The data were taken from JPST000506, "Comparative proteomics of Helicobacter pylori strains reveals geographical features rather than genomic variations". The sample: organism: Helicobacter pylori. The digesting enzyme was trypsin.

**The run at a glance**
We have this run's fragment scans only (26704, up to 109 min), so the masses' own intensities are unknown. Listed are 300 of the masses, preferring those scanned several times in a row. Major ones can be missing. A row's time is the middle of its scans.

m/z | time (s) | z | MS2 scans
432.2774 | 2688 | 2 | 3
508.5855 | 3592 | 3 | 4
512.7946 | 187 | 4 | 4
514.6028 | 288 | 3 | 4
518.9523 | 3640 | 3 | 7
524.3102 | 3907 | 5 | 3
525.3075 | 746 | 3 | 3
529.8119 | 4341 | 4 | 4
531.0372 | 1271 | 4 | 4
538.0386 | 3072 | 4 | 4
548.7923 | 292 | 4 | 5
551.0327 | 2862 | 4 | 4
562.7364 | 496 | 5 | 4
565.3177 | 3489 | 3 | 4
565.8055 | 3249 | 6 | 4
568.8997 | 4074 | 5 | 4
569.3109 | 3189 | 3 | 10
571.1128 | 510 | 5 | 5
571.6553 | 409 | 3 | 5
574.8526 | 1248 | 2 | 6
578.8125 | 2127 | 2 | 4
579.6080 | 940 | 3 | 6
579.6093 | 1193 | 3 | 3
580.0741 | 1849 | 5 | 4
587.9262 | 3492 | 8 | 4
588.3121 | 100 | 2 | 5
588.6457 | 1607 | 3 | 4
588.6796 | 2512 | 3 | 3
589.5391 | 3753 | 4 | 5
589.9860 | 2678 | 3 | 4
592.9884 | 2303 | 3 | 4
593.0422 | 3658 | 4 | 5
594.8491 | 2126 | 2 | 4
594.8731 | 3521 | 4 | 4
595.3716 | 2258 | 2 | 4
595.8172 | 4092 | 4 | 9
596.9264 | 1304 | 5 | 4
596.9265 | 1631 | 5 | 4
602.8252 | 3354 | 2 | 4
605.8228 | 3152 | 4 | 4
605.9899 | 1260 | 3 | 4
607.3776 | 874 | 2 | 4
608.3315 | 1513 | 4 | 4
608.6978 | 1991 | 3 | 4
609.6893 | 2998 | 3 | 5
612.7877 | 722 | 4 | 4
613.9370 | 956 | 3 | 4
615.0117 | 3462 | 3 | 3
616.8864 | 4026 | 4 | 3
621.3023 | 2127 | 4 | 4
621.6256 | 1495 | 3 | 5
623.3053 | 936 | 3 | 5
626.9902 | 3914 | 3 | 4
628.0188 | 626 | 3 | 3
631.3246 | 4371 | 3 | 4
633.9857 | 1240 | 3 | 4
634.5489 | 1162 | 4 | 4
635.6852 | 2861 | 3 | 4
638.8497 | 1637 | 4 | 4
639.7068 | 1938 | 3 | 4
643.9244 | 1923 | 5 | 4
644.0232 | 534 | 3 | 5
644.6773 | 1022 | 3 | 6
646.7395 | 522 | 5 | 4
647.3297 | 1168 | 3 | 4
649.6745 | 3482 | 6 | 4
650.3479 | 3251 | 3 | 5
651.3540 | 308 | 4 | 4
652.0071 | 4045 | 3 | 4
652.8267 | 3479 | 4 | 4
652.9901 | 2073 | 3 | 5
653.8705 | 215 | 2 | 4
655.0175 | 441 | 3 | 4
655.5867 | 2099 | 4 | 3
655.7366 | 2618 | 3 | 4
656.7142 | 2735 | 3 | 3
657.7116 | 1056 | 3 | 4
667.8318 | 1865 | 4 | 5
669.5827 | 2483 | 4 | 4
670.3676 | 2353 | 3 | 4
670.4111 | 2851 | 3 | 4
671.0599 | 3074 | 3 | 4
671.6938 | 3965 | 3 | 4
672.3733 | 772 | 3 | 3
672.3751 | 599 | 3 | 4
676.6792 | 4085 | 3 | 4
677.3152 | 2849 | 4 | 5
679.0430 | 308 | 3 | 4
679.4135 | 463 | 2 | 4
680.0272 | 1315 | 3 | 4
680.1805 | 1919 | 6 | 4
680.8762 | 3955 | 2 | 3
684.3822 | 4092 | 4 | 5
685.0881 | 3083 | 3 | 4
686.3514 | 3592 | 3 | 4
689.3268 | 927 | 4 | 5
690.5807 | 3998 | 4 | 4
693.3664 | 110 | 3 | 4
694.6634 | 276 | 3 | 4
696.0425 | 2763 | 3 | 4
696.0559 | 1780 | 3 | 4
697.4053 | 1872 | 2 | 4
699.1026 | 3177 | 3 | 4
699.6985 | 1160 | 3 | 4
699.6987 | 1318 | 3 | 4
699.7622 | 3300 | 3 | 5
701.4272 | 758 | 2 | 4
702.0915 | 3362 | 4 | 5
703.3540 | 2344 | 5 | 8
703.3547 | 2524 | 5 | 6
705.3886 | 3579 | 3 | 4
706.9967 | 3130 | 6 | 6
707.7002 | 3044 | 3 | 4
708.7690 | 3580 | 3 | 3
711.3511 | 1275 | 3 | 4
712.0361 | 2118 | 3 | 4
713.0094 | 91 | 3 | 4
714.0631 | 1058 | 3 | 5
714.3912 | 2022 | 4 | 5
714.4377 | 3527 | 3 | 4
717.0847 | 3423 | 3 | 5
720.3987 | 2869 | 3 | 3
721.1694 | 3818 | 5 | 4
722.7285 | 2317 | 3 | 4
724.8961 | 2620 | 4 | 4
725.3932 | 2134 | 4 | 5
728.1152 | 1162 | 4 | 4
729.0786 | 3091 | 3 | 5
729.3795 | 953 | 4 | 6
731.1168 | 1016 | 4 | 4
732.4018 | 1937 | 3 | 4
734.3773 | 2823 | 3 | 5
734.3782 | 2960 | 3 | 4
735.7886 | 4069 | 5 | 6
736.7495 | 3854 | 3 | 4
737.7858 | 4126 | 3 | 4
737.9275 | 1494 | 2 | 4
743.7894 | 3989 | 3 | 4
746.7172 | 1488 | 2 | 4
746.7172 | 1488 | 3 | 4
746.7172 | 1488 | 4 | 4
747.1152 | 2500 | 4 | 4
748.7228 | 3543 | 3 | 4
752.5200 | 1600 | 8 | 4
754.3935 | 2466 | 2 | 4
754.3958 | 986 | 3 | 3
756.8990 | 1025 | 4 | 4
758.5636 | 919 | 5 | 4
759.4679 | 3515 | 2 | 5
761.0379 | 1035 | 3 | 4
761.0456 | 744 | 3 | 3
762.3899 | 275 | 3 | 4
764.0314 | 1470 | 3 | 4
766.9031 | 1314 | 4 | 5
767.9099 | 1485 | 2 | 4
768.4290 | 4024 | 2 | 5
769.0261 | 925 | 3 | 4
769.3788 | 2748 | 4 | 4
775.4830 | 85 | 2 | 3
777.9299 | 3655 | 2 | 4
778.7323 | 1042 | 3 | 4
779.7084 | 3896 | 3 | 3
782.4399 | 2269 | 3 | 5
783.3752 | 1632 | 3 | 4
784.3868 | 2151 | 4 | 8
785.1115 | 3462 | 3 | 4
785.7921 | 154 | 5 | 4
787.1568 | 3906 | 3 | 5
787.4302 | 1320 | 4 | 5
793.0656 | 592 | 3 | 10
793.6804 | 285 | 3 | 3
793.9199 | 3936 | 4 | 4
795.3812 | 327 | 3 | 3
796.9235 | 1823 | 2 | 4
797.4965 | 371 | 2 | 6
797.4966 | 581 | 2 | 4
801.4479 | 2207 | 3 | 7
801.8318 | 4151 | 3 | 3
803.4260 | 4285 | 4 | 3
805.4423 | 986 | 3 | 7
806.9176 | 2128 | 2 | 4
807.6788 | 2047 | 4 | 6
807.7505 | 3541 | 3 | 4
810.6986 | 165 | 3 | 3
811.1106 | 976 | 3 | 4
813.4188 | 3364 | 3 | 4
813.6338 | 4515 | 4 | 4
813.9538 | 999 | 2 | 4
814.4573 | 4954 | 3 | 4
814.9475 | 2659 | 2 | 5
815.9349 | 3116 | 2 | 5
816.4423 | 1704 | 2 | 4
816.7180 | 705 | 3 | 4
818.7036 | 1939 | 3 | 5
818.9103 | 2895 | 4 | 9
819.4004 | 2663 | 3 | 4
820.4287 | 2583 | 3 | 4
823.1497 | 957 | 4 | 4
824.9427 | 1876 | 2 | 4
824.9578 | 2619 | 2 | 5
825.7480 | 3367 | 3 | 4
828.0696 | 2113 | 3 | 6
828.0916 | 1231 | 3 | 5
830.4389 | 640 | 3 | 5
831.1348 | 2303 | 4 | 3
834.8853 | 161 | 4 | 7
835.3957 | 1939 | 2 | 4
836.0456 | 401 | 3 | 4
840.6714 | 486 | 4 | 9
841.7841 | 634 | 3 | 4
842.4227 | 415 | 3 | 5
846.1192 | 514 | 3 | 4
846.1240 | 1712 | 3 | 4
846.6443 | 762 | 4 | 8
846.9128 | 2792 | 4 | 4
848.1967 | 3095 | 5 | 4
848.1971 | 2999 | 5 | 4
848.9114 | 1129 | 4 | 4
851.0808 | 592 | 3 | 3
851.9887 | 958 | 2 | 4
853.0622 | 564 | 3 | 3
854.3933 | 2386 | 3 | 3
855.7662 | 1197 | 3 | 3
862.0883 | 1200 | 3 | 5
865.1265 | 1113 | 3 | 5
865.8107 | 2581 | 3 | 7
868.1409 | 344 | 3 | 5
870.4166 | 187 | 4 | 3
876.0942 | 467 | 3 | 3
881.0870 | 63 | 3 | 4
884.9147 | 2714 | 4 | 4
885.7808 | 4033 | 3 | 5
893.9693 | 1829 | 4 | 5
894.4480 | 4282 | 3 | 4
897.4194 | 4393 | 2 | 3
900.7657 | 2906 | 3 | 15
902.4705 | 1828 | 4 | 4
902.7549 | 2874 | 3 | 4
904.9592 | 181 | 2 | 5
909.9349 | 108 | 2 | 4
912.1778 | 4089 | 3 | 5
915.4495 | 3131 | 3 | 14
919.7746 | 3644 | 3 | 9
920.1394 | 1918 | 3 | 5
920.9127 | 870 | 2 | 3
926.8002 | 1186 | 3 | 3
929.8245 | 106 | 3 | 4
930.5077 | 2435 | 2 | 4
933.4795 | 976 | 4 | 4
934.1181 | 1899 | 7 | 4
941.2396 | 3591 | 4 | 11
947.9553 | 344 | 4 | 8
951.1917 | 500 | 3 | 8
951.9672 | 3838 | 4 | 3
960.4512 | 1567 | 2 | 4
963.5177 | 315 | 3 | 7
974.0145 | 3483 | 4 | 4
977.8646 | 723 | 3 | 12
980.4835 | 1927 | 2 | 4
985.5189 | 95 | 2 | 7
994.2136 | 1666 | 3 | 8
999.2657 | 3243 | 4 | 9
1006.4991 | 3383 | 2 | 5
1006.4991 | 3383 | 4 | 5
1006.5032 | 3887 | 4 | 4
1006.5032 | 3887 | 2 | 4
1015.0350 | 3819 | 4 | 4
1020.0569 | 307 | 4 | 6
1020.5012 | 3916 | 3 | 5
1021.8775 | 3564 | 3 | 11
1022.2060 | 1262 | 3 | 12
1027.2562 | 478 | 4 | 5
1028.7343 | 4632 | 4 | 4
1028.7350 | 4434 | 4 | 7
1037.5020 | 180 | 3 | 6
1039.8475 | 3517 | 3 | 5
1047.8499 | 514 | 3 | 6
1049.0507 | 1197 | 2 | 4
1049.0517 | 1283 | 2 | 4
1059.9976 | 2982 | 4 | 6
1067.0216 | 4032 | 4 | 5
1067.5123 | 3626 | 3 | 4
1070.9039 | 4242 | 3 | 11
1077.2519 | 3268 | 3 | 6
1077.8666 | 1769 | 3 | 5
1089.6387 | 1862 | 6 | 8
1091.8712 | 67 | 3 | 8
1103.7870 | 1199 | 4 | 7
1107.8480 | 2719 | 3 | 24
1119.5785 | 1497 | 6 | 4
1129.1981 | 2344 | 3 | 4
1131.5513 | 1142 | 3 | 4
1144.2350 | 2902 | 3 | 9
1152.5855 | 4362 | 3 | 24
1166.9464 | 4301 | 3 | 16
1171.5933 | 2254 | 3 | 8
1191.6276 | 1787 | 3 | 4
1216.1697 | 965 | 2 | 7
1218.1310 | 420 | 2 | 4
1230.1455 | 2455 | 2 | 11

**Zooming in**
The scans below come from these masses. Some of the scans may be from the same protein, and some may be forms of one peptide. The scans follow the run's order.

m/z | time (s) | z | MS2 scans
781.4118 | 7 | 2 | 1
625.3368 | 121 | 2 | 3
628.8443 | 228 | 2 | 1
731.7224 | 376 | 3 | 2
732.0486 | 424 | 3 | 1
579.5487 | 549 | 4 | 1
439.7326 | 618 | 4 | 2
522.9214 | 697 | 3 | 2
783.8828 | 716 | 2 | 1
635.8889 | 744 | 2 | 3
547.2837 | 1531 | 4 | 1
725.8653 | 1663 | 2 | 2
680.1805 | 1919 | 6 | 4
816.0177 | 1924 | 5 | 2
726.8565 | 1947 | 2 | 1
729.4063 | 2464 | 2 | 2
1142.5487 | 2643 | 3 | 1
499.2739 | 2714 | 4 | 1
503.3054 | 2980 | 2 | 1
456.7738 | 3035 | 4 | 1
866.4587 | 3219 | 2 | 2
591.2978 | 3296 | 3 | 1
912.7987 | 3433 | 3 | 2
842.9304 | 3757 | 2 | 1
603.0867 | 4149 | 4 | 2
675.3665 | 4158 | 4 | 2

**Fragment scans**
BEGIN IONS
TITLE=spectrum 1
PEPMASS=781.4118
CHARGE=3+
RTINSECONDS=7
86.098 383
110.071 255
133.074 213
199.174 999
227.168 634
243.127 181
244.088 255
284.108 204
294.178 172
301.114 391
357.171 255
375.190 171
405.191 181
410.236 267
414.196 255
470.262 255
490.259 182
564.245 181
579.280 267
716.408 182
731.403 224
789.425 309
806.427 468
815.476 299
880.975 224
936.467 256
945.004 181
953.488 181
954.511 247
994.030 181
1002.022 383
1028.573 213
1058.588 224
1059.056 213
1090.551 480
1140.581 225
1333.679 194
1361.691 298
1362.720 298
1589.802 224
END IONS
Rank 1: LLIDQGIEVSALHFNIGFGGNK
Confidence in the match: 90%
What each peak is: 86.098 [immonium L/I] | 110.071 [immonium H] | 301.114 [internal-DQG] | 470.262 [internal-LIDQ] | 579.280 [y6] | 806.427 [y8] | 936.467 [y9-NH3] | 953.488 [y9] | 1002.022 [y19++] | 1090.551 [y10] | 1361.691 [y13] | 1589.802 [y15]

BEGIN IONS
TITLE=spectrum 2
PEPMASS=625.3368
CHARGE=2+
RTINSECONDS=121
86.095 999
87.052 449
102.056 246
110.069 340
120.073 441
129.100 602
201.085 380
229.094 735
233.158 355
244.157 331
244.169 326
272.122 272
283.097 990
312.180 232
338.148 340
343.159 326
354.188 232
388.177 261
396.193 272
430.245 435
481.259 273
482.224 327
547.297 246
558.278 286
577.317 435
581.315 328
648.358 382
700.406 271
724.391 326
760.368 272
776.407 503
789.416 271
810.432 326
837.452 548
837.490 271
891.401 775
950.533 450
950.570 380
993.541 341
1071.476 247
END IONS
Rank 1: unknown

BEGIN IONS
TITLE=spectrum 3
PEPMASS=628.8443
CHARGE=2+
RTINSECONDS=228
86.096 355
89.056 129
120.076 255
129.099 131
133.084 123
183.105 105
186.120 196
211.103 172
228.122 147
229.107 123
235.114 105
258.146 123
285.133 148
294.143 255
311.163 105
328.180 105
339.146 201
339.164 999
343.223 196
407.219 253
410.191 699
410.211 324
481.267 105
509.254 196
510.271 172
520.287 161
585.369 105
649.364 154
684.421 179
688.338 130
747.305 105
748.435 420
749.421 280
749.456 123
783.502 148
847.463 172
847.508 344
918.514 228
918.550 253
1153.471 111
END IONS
Rank 1: (-17.03)-QVQAVVEILM(+15.99)K
Confidence in the match: 98%
What each peak is: 86.096 [immonium L/I] | 294.143 [y2] | 339.164 [b3] | 410.211 [b4] | 585.369 [y5-CH4SO] | 649.364 [y5] | 748.435 [y6] | 783.502 [y7-CH4SO] | 847.508 [y7] | 918.550 [y8]

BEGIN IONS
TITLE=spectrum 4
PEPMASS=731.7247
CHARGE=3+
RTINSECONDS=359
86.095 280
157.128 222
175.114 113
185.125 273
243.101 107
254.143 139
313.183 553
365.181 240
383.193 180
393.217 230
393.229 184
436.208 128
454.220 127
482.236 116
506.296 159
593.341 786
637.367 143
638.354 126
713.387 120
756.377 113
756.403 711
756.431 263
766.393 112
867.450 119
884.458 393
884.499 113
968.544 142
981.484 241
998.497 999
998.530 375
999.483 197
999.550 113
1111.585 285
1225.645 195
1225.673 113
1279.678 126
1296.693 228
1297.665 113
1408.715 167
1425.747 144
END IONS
Rank 1: AIQLGTAIEANINQYSIFAR
Confidence in the match: 50%
Other candidates: AIQLGTAIEANINQYSLFAR, 50%
I/L variants: identical fragment masses.
What each peak is under the best match: 86.095 [immonium L/I] | 185.125 [b2] | 313.183 [b3] | 393.229 [y3] | 593.341 [y5] | 637.367 [b7-H2O] | 638.354 [b7-NH3] | 756.403 [y6] | 867.450 [y7-NH3] | 884.458 [y7] | 968.544 [b10] | 981.484 [y8-NH3] | 998.497 [y8] | 1111.585 [y9] | 1225.645 [y10] | 1296.693 [y11]

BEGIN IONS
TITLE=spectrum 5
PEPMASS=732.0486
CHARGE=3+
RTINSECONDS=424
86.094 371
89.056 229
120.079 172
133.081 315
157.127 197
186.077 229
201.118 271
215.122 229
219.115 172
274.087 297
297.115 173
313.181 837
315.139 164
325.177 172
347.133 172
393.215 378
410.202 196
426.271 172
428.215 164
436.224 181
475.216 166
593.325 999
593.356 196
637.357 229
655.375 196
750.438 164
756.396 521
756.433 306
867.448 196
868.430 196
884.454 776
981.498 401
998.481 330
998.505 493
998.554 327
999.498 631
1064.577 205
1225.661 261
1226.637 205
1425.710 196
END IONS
Rank 1: AIQLGTAIEANINQYSIFAR picked at isotope +1
Confidence in the match: 35%
Other candidates: AIQLGTAIEAN(+0.98)INQYSIFAR, 25%; AIQLGTAIEANIN(+0.98)QYSIFAR, 15%; AIQLGTAIEANIN(+0.98)QYSLFAR, 15%
What each peak is under the best match: 86.094 [immonium L/I] | 120.079 [immonium F] | 313.181 [b3] | 426.271 [b4] | 428.215 [internal-IEAN] | 637.357 [b7-H2O] | 655.375 [b7] | 750.438 [b8-H2O] | 756.396 [y6] | 867.448 [y7-NH3] | 884.454 [y7] | 981.498 [y8-NH3] | 998.505 [y8] | 1064.577 [b11-H2O] | 1425.710 [y12]

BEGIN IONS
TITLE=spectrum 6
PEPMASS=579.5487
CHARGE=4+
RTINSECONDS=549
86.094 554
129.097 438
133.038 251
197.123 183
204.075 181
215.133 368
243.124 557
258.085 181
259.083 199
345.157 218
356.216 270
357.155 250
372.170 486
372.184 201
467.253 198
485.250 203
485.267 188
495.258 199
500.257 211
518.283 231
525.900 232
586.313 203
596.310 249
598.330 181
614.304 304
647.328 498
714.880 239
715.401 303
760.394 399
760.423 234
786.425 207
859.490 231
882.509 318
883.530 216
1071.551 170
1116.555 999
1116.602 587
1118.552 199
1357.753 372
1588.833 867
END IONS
Rank 1: EILEELC(+57.02)ALKPC(+57.02)VLEEIEK
Confidence in the match: 50%
Other candidates: EILEELC(+57.02)ALKPC(+57.02)VLEELEK, 50%
I/L variants: identical fragment masses.
What each peak is under the best match: 86.094 [immonium L/I] | 356.216 [b3] | 467.253 [b4-H2O] | 485.267 [b4] | 518.283 [y4] | 586.313 [a5] | 614.304 [b5] | 647.328 [y5] | 714.880 [y12++] | 760.423 [y6] | 859.490 [y7] | 1071.551 [b9] | 1116.555 [y9] | 1357.753 [y11] | 1588.833 [y13]

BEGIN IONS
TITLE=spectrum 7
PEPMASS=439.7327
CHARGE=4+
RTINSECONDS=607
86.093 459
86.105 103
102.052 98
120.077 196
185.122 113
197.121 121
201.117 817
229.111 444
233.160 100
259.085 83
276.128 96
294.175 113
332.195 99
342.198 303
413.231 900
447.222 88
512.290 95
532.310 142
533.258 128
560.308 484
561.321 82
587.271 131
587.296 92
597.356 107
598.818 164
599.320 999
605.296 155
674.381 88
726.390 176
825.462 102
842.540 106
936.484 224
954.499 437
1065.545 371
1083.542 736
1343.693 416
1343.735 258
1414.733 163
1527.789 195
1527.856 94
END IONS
Rank 1: DILAFLEEVENHAKK
Confidence in the match: 99%
What each peak is: 332.195 [internal-LAF] | 342.198 [b3] | 413.231 [y7++] | 532.310 [a5] | 560.308 [b5] | 598.818 [y10++] | 726.390 [y6] | 825.462 [y7] | 936.484 [y8-H2O] | 954.499 [y8] | 1083.542 [y9] | 1343.693 [y11] | 1414.733 [y12]

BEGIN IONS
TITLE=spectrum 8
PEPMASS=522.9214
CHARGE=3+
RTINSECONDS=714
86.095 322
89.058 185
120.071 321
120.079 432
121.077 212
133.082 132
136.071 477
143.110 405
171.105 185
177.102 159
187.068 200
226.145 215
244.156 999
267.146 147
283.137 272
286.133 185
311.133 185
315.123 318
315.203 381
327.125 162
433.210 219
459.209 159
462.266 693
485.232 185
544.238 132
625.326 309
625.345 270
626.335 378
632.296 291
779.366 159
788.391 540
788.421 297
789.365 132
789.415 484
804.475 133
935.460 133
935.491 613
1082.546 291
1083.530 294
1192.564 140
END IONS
Rank 1: GLDAQFFYYFAPK
Confidence in the match: 99%
What each peak is: 86.095 [immonium L/I] | 120.079 [immonium F] | 286.133 [b3] | 315.203 [y3] | 462.266 [y4] | 485.232 [b5] | 625.326 [y5] | 632.296 [b6] | 779.366 [b7] | 788.391 [y6] | 935.460 [y7] | 1082.546 [y8]

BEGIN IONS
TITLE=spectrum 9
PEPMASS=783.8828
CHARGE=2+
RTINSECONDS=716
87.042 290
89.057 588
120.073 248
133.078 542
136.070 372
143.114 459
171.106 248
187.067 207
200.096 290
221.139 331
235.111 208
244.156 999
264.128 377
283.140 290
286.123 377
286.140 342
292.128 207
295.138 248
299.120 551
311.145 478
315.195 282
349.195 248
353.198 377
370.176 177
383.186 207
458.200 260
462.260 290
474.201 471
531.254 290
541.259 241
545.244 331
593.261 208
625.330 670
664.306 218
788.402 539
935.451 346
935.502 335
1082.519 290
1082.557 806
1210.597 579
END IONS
Same neutral mass as scan 8, in a different charge state and at about the same time. The peaks in common include that scan's b3, y5, y6 and y7.
Rank 1: GLDAQFFYYFAPK
Confidence in the match: 99%
What each peak is: 286.140 [b3] | 625.330 [y5] | 788.402 [y6] | 935.451 [y7] | 1082.519 [y8] | 1210.597 [y9]

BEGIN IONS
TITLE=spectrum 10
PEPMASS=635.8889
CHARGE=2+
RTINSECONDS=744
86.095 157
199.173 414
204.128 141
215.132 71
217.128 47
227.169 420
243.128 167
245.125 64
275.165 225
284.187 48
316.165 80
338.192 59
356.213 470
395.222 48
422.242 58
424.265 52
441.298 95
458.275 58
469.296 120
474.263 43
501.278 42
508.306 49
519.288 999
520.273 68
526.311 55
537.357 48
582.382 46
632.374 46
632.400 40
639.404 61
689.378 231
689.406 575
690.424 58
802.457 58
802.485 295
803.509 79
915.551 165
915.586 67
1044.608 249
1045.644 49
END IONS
Rank 1: unidentified

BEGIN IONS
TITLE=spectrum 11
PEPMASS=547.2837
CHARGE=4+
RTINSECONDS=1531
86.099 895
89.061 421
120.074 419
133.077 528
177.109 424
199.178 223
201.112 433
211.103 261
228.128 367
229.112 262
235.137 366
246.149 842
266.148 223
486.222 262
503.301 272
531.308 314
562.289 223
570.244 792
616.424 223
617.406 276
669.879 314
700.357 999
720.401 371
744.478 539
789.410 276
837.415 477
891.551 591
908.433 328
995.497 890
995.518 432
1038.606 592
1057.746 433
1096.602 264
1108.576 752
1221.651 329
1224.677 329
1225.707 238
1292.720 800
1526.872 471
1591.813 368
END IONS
Rank 1: no peptide assigned

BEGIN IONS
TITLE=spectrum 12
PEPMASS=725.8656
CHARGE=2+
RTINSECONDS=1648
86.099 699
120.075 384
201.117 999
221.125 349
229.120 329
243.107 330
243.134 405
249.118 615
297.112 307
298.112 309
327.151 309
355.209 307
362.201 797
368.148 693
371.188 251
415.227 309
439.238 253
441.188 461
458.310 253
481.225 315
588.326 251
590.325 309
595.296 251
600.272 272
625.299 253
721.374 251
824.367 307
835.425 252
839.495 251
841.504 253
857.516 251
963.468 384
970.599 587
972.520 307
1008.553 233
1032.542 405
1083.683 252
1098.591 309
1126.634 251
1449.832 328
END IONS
Rank 1: no peptide assigned

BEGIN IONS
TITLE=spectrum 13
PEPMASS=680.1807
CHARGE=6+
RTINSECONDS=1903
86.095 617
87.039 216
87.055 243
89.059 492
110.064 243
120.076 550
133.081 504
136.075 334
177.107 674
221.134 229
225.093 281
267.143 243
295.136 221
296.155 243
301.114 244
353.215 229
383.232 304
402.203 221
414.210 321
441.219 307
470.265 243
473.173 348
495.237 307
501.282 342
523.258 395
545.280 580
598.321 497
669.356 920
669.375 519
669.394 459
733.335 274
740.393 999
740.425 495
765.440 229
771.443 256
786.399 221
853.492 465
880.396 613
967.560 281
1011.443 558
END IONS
Rank 1: FFLHYGDMTDSSNLIHLIATTKPTEIYNLAAQSHVK
Confidence in the match: 60%
What each peak is: 86.095 [immonium L/I] | 87.055 [immonium N] | 136.075 [immonium Y] | 267.143 [a2] | 295.136 [b2] | 383.232 [y3] | 414.210 [internal-LHY] | 470.265 [y4] | 473.173 [internal-HYGD] | 545.280 [b4] | 598.321 [y5] | 669.375 [y6] | 740.393 [y7] | 853.492 [y8] | 880.396 [b7] | 1011.443 [b8]

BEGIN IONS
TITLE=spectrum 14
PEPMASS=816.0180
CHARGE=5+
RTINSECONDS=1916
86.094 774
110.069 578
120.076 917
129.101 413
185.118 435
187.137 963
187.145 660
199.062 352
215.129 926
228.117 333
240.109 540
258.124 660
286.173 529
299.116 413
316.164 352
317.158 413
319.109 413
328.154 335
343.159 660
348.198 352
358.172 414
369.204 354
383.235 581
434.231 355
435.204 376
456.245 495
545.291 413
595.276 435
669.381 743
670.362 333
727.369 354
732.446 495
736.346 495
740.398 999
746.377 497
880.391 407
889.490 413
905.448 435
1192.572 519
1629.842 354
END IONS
Rank 1: FFLHYGDMTDSSNLIHLIATTKPTEIYNLAAQSHVK
Confidence in the match: 60%
What each peak is: 86.094 [immonium L/I] | 110.069 [immonium H] | 129.101 [y1-H2O] | 286.173 [internal-IAT] | 358.172 [internal-AAQS] | 383.235 [y3] | 456.245 [internal-KPTE] | 545.291 [b4] | 669.381 [y6] | 740.398 [y7] | 880.391 [b7]

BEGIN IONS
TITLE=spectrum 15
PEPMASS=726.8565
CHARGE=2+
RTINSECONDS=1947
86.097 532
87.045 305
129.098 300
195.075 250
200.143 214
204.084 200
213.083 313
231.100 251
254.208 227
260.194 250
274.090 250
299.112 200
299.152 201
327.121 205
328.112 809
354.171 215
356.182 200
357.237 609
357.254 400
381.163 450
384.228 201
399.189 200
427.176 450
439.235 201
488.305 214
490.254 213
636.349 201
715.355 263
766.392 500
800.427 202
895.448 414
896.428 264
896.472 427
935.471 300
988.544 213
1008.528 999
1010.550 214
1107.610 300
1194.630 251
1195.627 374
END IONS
Rank 1: EESVLEMFMPIK
Confidence in the match: 99%
What each peak is: 86.097 [immonium L/I] | 231.100 [a2] | 260.194 [y2] | 328.112 [b3-H2O] | 357.254 [y3] | 427.176 [b4-H2O] | 766.392 [y6] | 895.448 [y7] | 1008.528 [y8] | 1107.610 [y9] | 1194.630 [y10]

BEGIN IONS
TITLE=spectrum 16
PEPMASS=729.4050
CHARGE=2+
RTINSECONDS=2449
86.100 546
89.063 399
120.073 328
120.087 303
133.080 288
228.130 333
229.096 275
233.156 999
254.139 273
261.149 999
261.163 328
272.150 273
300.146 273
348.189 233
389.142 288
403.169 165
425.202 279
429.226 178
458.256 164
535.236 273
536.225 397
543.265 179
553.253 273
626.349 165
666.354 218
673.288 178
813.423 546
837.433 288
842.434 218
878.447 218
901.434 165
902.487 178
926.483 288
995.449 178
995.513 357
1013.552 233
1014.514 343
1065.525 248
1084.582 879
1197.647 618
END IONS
Rank 1: LFLASLFLQYDK
Confidence in the match: 99%
What each peak is: 261.163 [b2] | 425.202 [y3] | 536.225 [y4-NH3] | 553.253 [y4] | 666.354 [y5] | 813.423 [y6] | 926.483 [y7] | 995.513 [y8-H2O] | 1084.582 [y9] | 1197.647 [y10]

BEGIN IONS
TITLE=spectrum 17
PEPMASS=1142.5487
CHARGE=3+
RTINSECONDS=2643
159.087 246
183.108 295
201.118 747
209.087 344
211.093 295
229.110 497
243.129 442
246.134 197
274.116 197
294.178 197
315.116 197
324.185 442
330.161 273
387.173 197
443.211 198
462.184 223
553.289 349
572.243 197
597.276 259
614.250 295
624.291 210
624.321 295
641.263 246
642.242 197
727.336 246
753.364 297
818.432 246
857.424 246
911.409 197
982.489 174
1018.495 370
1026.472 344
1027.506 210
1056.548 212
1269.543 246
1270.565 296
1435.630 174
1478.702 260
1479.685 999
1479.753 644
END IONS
Rank 1: EVLESWANAEWFLNKEPLNEC(+57.02)IEAC(+57.02)VFK
Confidence in the match: 90%
What each peak is: 294.178 [y2] | 553.289 [y4] | 624.321 [y5] | 753.364 [y6] | 911.409 [b8-H2O] | 982.489 [y16++] | 1026.472 [y8] | 1269.543 [y10] | 1479.685 [y12]

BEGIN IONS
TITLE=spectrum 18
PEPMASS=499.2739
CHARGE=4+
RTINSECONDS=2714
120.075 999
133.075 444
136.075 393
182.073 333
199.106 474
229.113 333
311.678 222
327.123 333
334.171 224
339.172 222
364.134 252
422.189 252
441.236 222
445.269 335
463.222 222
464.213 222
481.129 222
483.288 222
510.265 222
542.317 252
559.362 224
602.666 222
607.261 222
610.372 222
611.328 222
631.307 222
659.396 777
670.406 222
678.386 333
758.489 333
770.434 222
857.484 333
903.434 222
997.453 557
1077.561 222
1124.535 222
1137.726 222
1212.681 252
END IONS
Rank 1: GIYPTESFIDIVTLAQVK
Confidence in the match: 60%
What each peak is: 136.075 [immonium Y] | 334.171 [b3] | 445.269 [y4] | 659.396 [y6] | 758.489 [y7]

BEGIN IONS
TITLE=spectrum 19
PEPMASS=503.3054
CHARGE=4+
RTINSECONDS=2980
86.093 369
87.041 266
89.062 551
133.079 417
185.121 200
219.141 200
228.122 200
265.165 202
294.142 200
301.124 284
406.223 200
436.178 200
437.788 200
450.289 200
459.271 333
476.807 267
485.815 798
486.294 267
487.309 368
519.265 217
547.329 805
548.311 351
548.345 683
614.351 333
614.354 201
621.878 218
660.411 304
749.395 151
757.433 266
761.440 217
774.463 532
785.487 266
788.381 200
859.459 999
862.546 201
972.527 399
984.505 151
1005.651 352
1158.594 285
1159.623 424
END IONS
Rank 1: no confident match

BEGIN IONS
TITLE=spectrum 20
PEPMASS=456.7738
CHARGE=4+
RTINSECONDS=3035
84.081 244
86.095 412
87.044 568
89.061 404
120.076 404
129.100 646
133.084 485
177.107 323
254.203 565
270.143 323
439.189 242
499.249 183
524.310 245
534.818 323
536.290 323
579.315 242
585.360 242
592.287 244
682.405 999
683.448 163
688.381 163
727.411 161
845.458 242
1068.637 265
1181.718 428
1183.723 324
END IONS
Rank 1: no reliable match

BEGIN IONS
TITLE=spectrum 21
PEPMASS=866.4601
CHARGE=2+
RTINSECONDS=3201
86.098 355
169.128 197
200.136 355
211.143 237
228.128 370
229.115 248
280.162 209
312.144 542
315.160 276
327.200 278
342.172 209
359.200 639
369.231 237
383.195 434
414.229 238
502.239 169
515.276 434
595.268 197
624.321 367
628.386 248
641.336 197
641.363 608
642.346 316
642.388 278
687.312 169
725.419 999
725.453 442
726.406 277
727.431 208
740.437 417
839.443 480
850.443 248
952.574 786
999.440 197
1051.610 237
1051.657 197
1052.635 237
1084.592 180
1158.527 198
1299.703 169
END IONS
Rank 1: no peptide assigned

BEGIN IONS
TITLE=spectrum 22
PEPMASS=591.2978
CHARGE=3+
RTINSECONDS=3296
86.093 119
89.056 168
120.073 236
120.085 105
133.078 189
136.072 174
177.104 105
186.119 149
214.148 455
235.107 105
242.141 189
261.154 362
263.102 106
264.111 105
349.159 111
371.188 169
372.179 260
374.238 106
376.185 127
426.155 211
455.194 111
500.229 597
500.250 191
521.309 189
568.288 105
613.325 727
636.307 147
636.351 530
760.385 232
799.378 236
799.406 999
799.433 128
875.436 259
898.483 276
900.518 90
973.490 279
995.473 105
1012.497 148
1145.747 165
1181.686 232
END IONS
Rank 1: (+57.02)-ALEELFNVYDFLNK
Confidence in the match: 75%
What each peak is: 235.107 [internal-DF-CO] | 261.154 [y2] | 263.102 [internal-DF] | 371.188 [b3] | 374.238 [y3] | 376.185 [internal-DFL] | 500.229 [b4] | 521.309 [y4] | 613.325 [b5] | 760.385 [b6] | 799.406 [y6] | 898.483 [y7] | 973.490 [b8] | 995.473 [y8-NH3] | 1012.497 [y8]

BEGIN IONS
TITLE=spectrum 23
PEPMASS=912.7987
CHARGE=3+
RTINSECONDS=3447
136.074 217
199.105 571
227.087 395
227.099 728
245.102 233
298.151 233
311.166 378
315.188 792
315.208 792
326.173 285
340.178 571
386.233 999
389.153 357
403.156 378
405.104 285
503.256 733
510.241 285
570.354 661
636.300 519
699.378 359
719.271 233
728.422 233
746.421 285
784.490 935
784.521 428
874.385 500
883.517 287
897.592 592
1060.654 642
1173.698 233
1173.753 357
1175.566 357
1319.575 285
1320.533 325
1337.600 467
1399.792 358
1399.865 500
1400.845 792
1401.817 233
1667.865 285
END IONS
Rank 1: ENIDC(+57.02)IEYSNVPEIYITLALAPAK
Confidence in the match: 90%
What each peak is: 136.074 [immonium Y] | 315.208 [y3] | 386.233 [y4] | 570.354 [y6] | 784.490 [y8] | 897.592 [y9] | 1060.654 [y10] | 1319.575 [b11-H2O] | 1320.533 [b11-NH3] | 1399.792 [y13]

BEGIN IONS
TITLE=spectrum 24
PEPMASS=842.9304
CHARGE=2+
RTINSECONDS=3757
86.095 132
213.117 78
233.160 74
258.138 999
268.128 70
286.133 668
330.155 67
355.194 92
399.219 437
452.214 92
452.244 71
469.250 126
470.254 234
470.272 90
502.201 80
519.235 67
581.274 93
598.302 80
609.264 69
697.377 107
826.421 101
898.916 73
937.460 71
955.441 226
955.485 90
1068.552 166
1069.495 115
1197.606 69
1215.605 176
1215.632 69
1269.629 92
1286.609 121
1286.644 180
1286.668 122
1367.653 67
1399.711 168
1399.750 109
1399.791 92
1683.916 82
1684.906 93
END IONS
Rank 1: (+57.02)-DILAFLEEVENHAK
Confidence in the match: 55%
Other candidates: D(+57.02)ILAFLEEVENHAK, 15%
The site of the modification is ambiguous.
What each peak is under the best match: 86.095 [immonium L/I] | 268.128 [b2-H2O] | 399.219 [b3] | 452.244 [b4-H2O] | 469.250 [y4] | 470.254 [b4] | 581.274 [y5-NH3] | 598.302 [y5] | 826.421 [y7] | 955.441 [y8] | 1068.552 [y9] | 1197.606 [y10-H2O] | 1215.605 [y10] | 1269.629 [y11-NH3] | 1286.644 [y11] | 1399.711 [y12]

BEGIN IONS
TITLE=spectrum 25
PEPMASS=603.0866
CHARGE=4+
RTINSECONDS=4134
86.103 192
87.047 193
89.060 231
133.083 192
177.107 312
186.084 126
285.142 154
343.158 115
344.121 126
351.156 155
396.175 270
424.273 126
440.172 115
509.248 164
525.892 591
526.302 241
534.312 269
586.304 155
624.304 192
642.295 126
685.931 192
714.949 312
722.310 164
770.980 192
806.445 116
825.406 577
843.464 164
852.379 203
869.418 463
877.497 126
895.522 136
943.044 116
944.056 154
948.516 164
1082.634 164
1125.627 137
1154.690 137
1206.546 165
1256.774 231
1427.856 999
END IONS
Rank 1: INANLNNDLGNLLNRLLGMAKK
Confidence in the match: 90%
What each peak is: 344.121 [internal-NND] | 526.302 [b5] | 534.312 [y5] | 685.931 [y12++] | 770.980 [y14++] | 852.379 [b8-NH3] | 869.418 [b8] | 1427.856 [y13]

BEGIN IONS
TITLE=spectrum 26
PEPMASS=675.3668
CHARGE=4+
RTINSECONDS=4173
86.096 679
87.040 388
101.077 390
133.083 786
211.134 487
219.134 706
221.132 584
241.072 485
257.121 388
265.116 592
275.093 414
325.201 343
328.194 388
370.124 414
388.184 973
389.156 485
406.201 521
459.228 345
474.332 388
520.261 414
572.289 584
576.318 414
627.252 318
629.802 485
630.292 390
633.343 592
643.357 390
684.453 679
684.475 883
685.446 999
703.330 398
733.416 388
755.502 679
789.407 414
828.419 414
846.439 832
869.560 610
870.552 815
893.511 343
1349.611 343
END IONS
Rank 1: EYLALAQGIIEEEQEINAPILTIK
Confidence in the match: 90%
What each peak is: 86.096 [immonium L/I] | 265.116 [a2] | 388.184 [b3-H2O] | 406.201 [b3] | 459.228 [b4-H2O] | 474.332 [y4] | 643.357 [b6-H2O] | 684.475 [y6] | 755.502 [y7] | 789.407 [b7] | 828.419 [b8-H2O] | 846.439 [b8] | 869.560 [y8]

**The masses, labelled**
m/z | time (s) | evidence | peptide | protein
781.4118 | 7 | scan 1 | LLIDQGIEVSALHFNIGFGGNK | ATP-binding protein (A0ABD7CAY4)
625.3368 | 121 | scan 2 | no label | -
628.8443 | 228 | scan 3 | (-17.03)-QVQAVVEILM(+15.99)K | a variant or close relative of acnB
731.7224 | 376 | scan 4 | AIQLGTAIEANINQYSIFAR (I or L uncertain) | gatB
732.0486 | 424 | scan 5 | AIQLGTAIEANINQYSIFAR picked at isotope +1 (modification uncertain) | gatB
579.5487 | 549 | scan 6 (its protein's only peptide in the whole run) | EILEELC(+57.02)ALKPC(+57.02)VLEEIEK (I or L uncertain) | kdsB (rests on one peptide)
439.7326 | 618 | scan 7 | DILAFLEEVENHAKK | gyrB
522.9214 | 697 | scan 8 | GLDAQFFYYFAPK | Outer membrane beta-barrel protein HofG (A0AB36S310)
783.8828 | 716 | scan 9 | GLDAQFFYYFAPK | Outer membrane beta-barrel protein HofG (A0AB36S310)
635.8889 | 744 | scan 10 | no label | -
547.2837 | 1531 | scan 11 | no label | -
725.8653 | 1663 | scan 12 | no label | -
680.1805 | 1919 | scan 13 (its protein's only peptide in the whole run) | FFLHYGDMTDSSNLIHLIATTKPTEIYNLAAQSHVK (uncertain) | gmd, if the peptide is right (rests on one peptide)
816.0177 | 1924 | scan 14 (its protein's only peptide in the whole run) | FFLHYGDMTDSSNLIHLIATTKPTEIYNLAAQSHVK (uncertain) | gmd, if the peptide is right (rests on one peptide)
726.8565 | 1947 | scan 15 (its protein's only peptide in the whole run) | EESVLEMFMPIK | a variant or close relative of Fibronectin-binding domain-containing protein (A0ABD7CF26) (rests on one peptide)
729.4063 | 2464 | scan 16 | LFLASLFLQYDK | rfaJ
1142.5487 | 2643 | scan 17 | EVLESWANAEWFLNKEPLNEC(+57.02)IEAC(+57.02)VFK | acnB
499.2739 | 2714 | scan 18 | GIYPTESFIDIVTLAQVK (uncertain) | Outer membrane beta-barrel protein HofG (A0AB36S310), if the peptide is right
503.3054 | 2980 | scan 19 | no label | -
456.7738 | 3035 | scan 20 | no label | -
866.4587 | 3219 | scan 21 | no label | -
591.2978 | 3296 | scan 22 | (+57.02)-ALEELFNVYDFLNK (uncertain) | metG, if the peptide is right
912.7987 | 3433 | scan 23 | ENIDC(+57.02)IEYSNVPEIYITLALAPAK | nusA
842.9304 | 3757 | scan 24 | (+57.02)-DILAFLEEVENHAK (uncertain) | gyrB, if the peptide is right
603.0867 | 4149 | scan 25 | INANLNNDLGNLLNRLLGMAKK | metG
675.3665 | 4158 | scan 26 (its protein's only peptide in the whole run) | EYLALAQGIIEEEQEINAPILTIK | RNA pseudouridylate synthase (A0AAW9KMH2) (rests on one peptide)

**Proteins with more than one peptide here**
- Scans 3 and 17: 2 peptides of Aconitate hydratase B (acnB, P56418) or of its close relatives.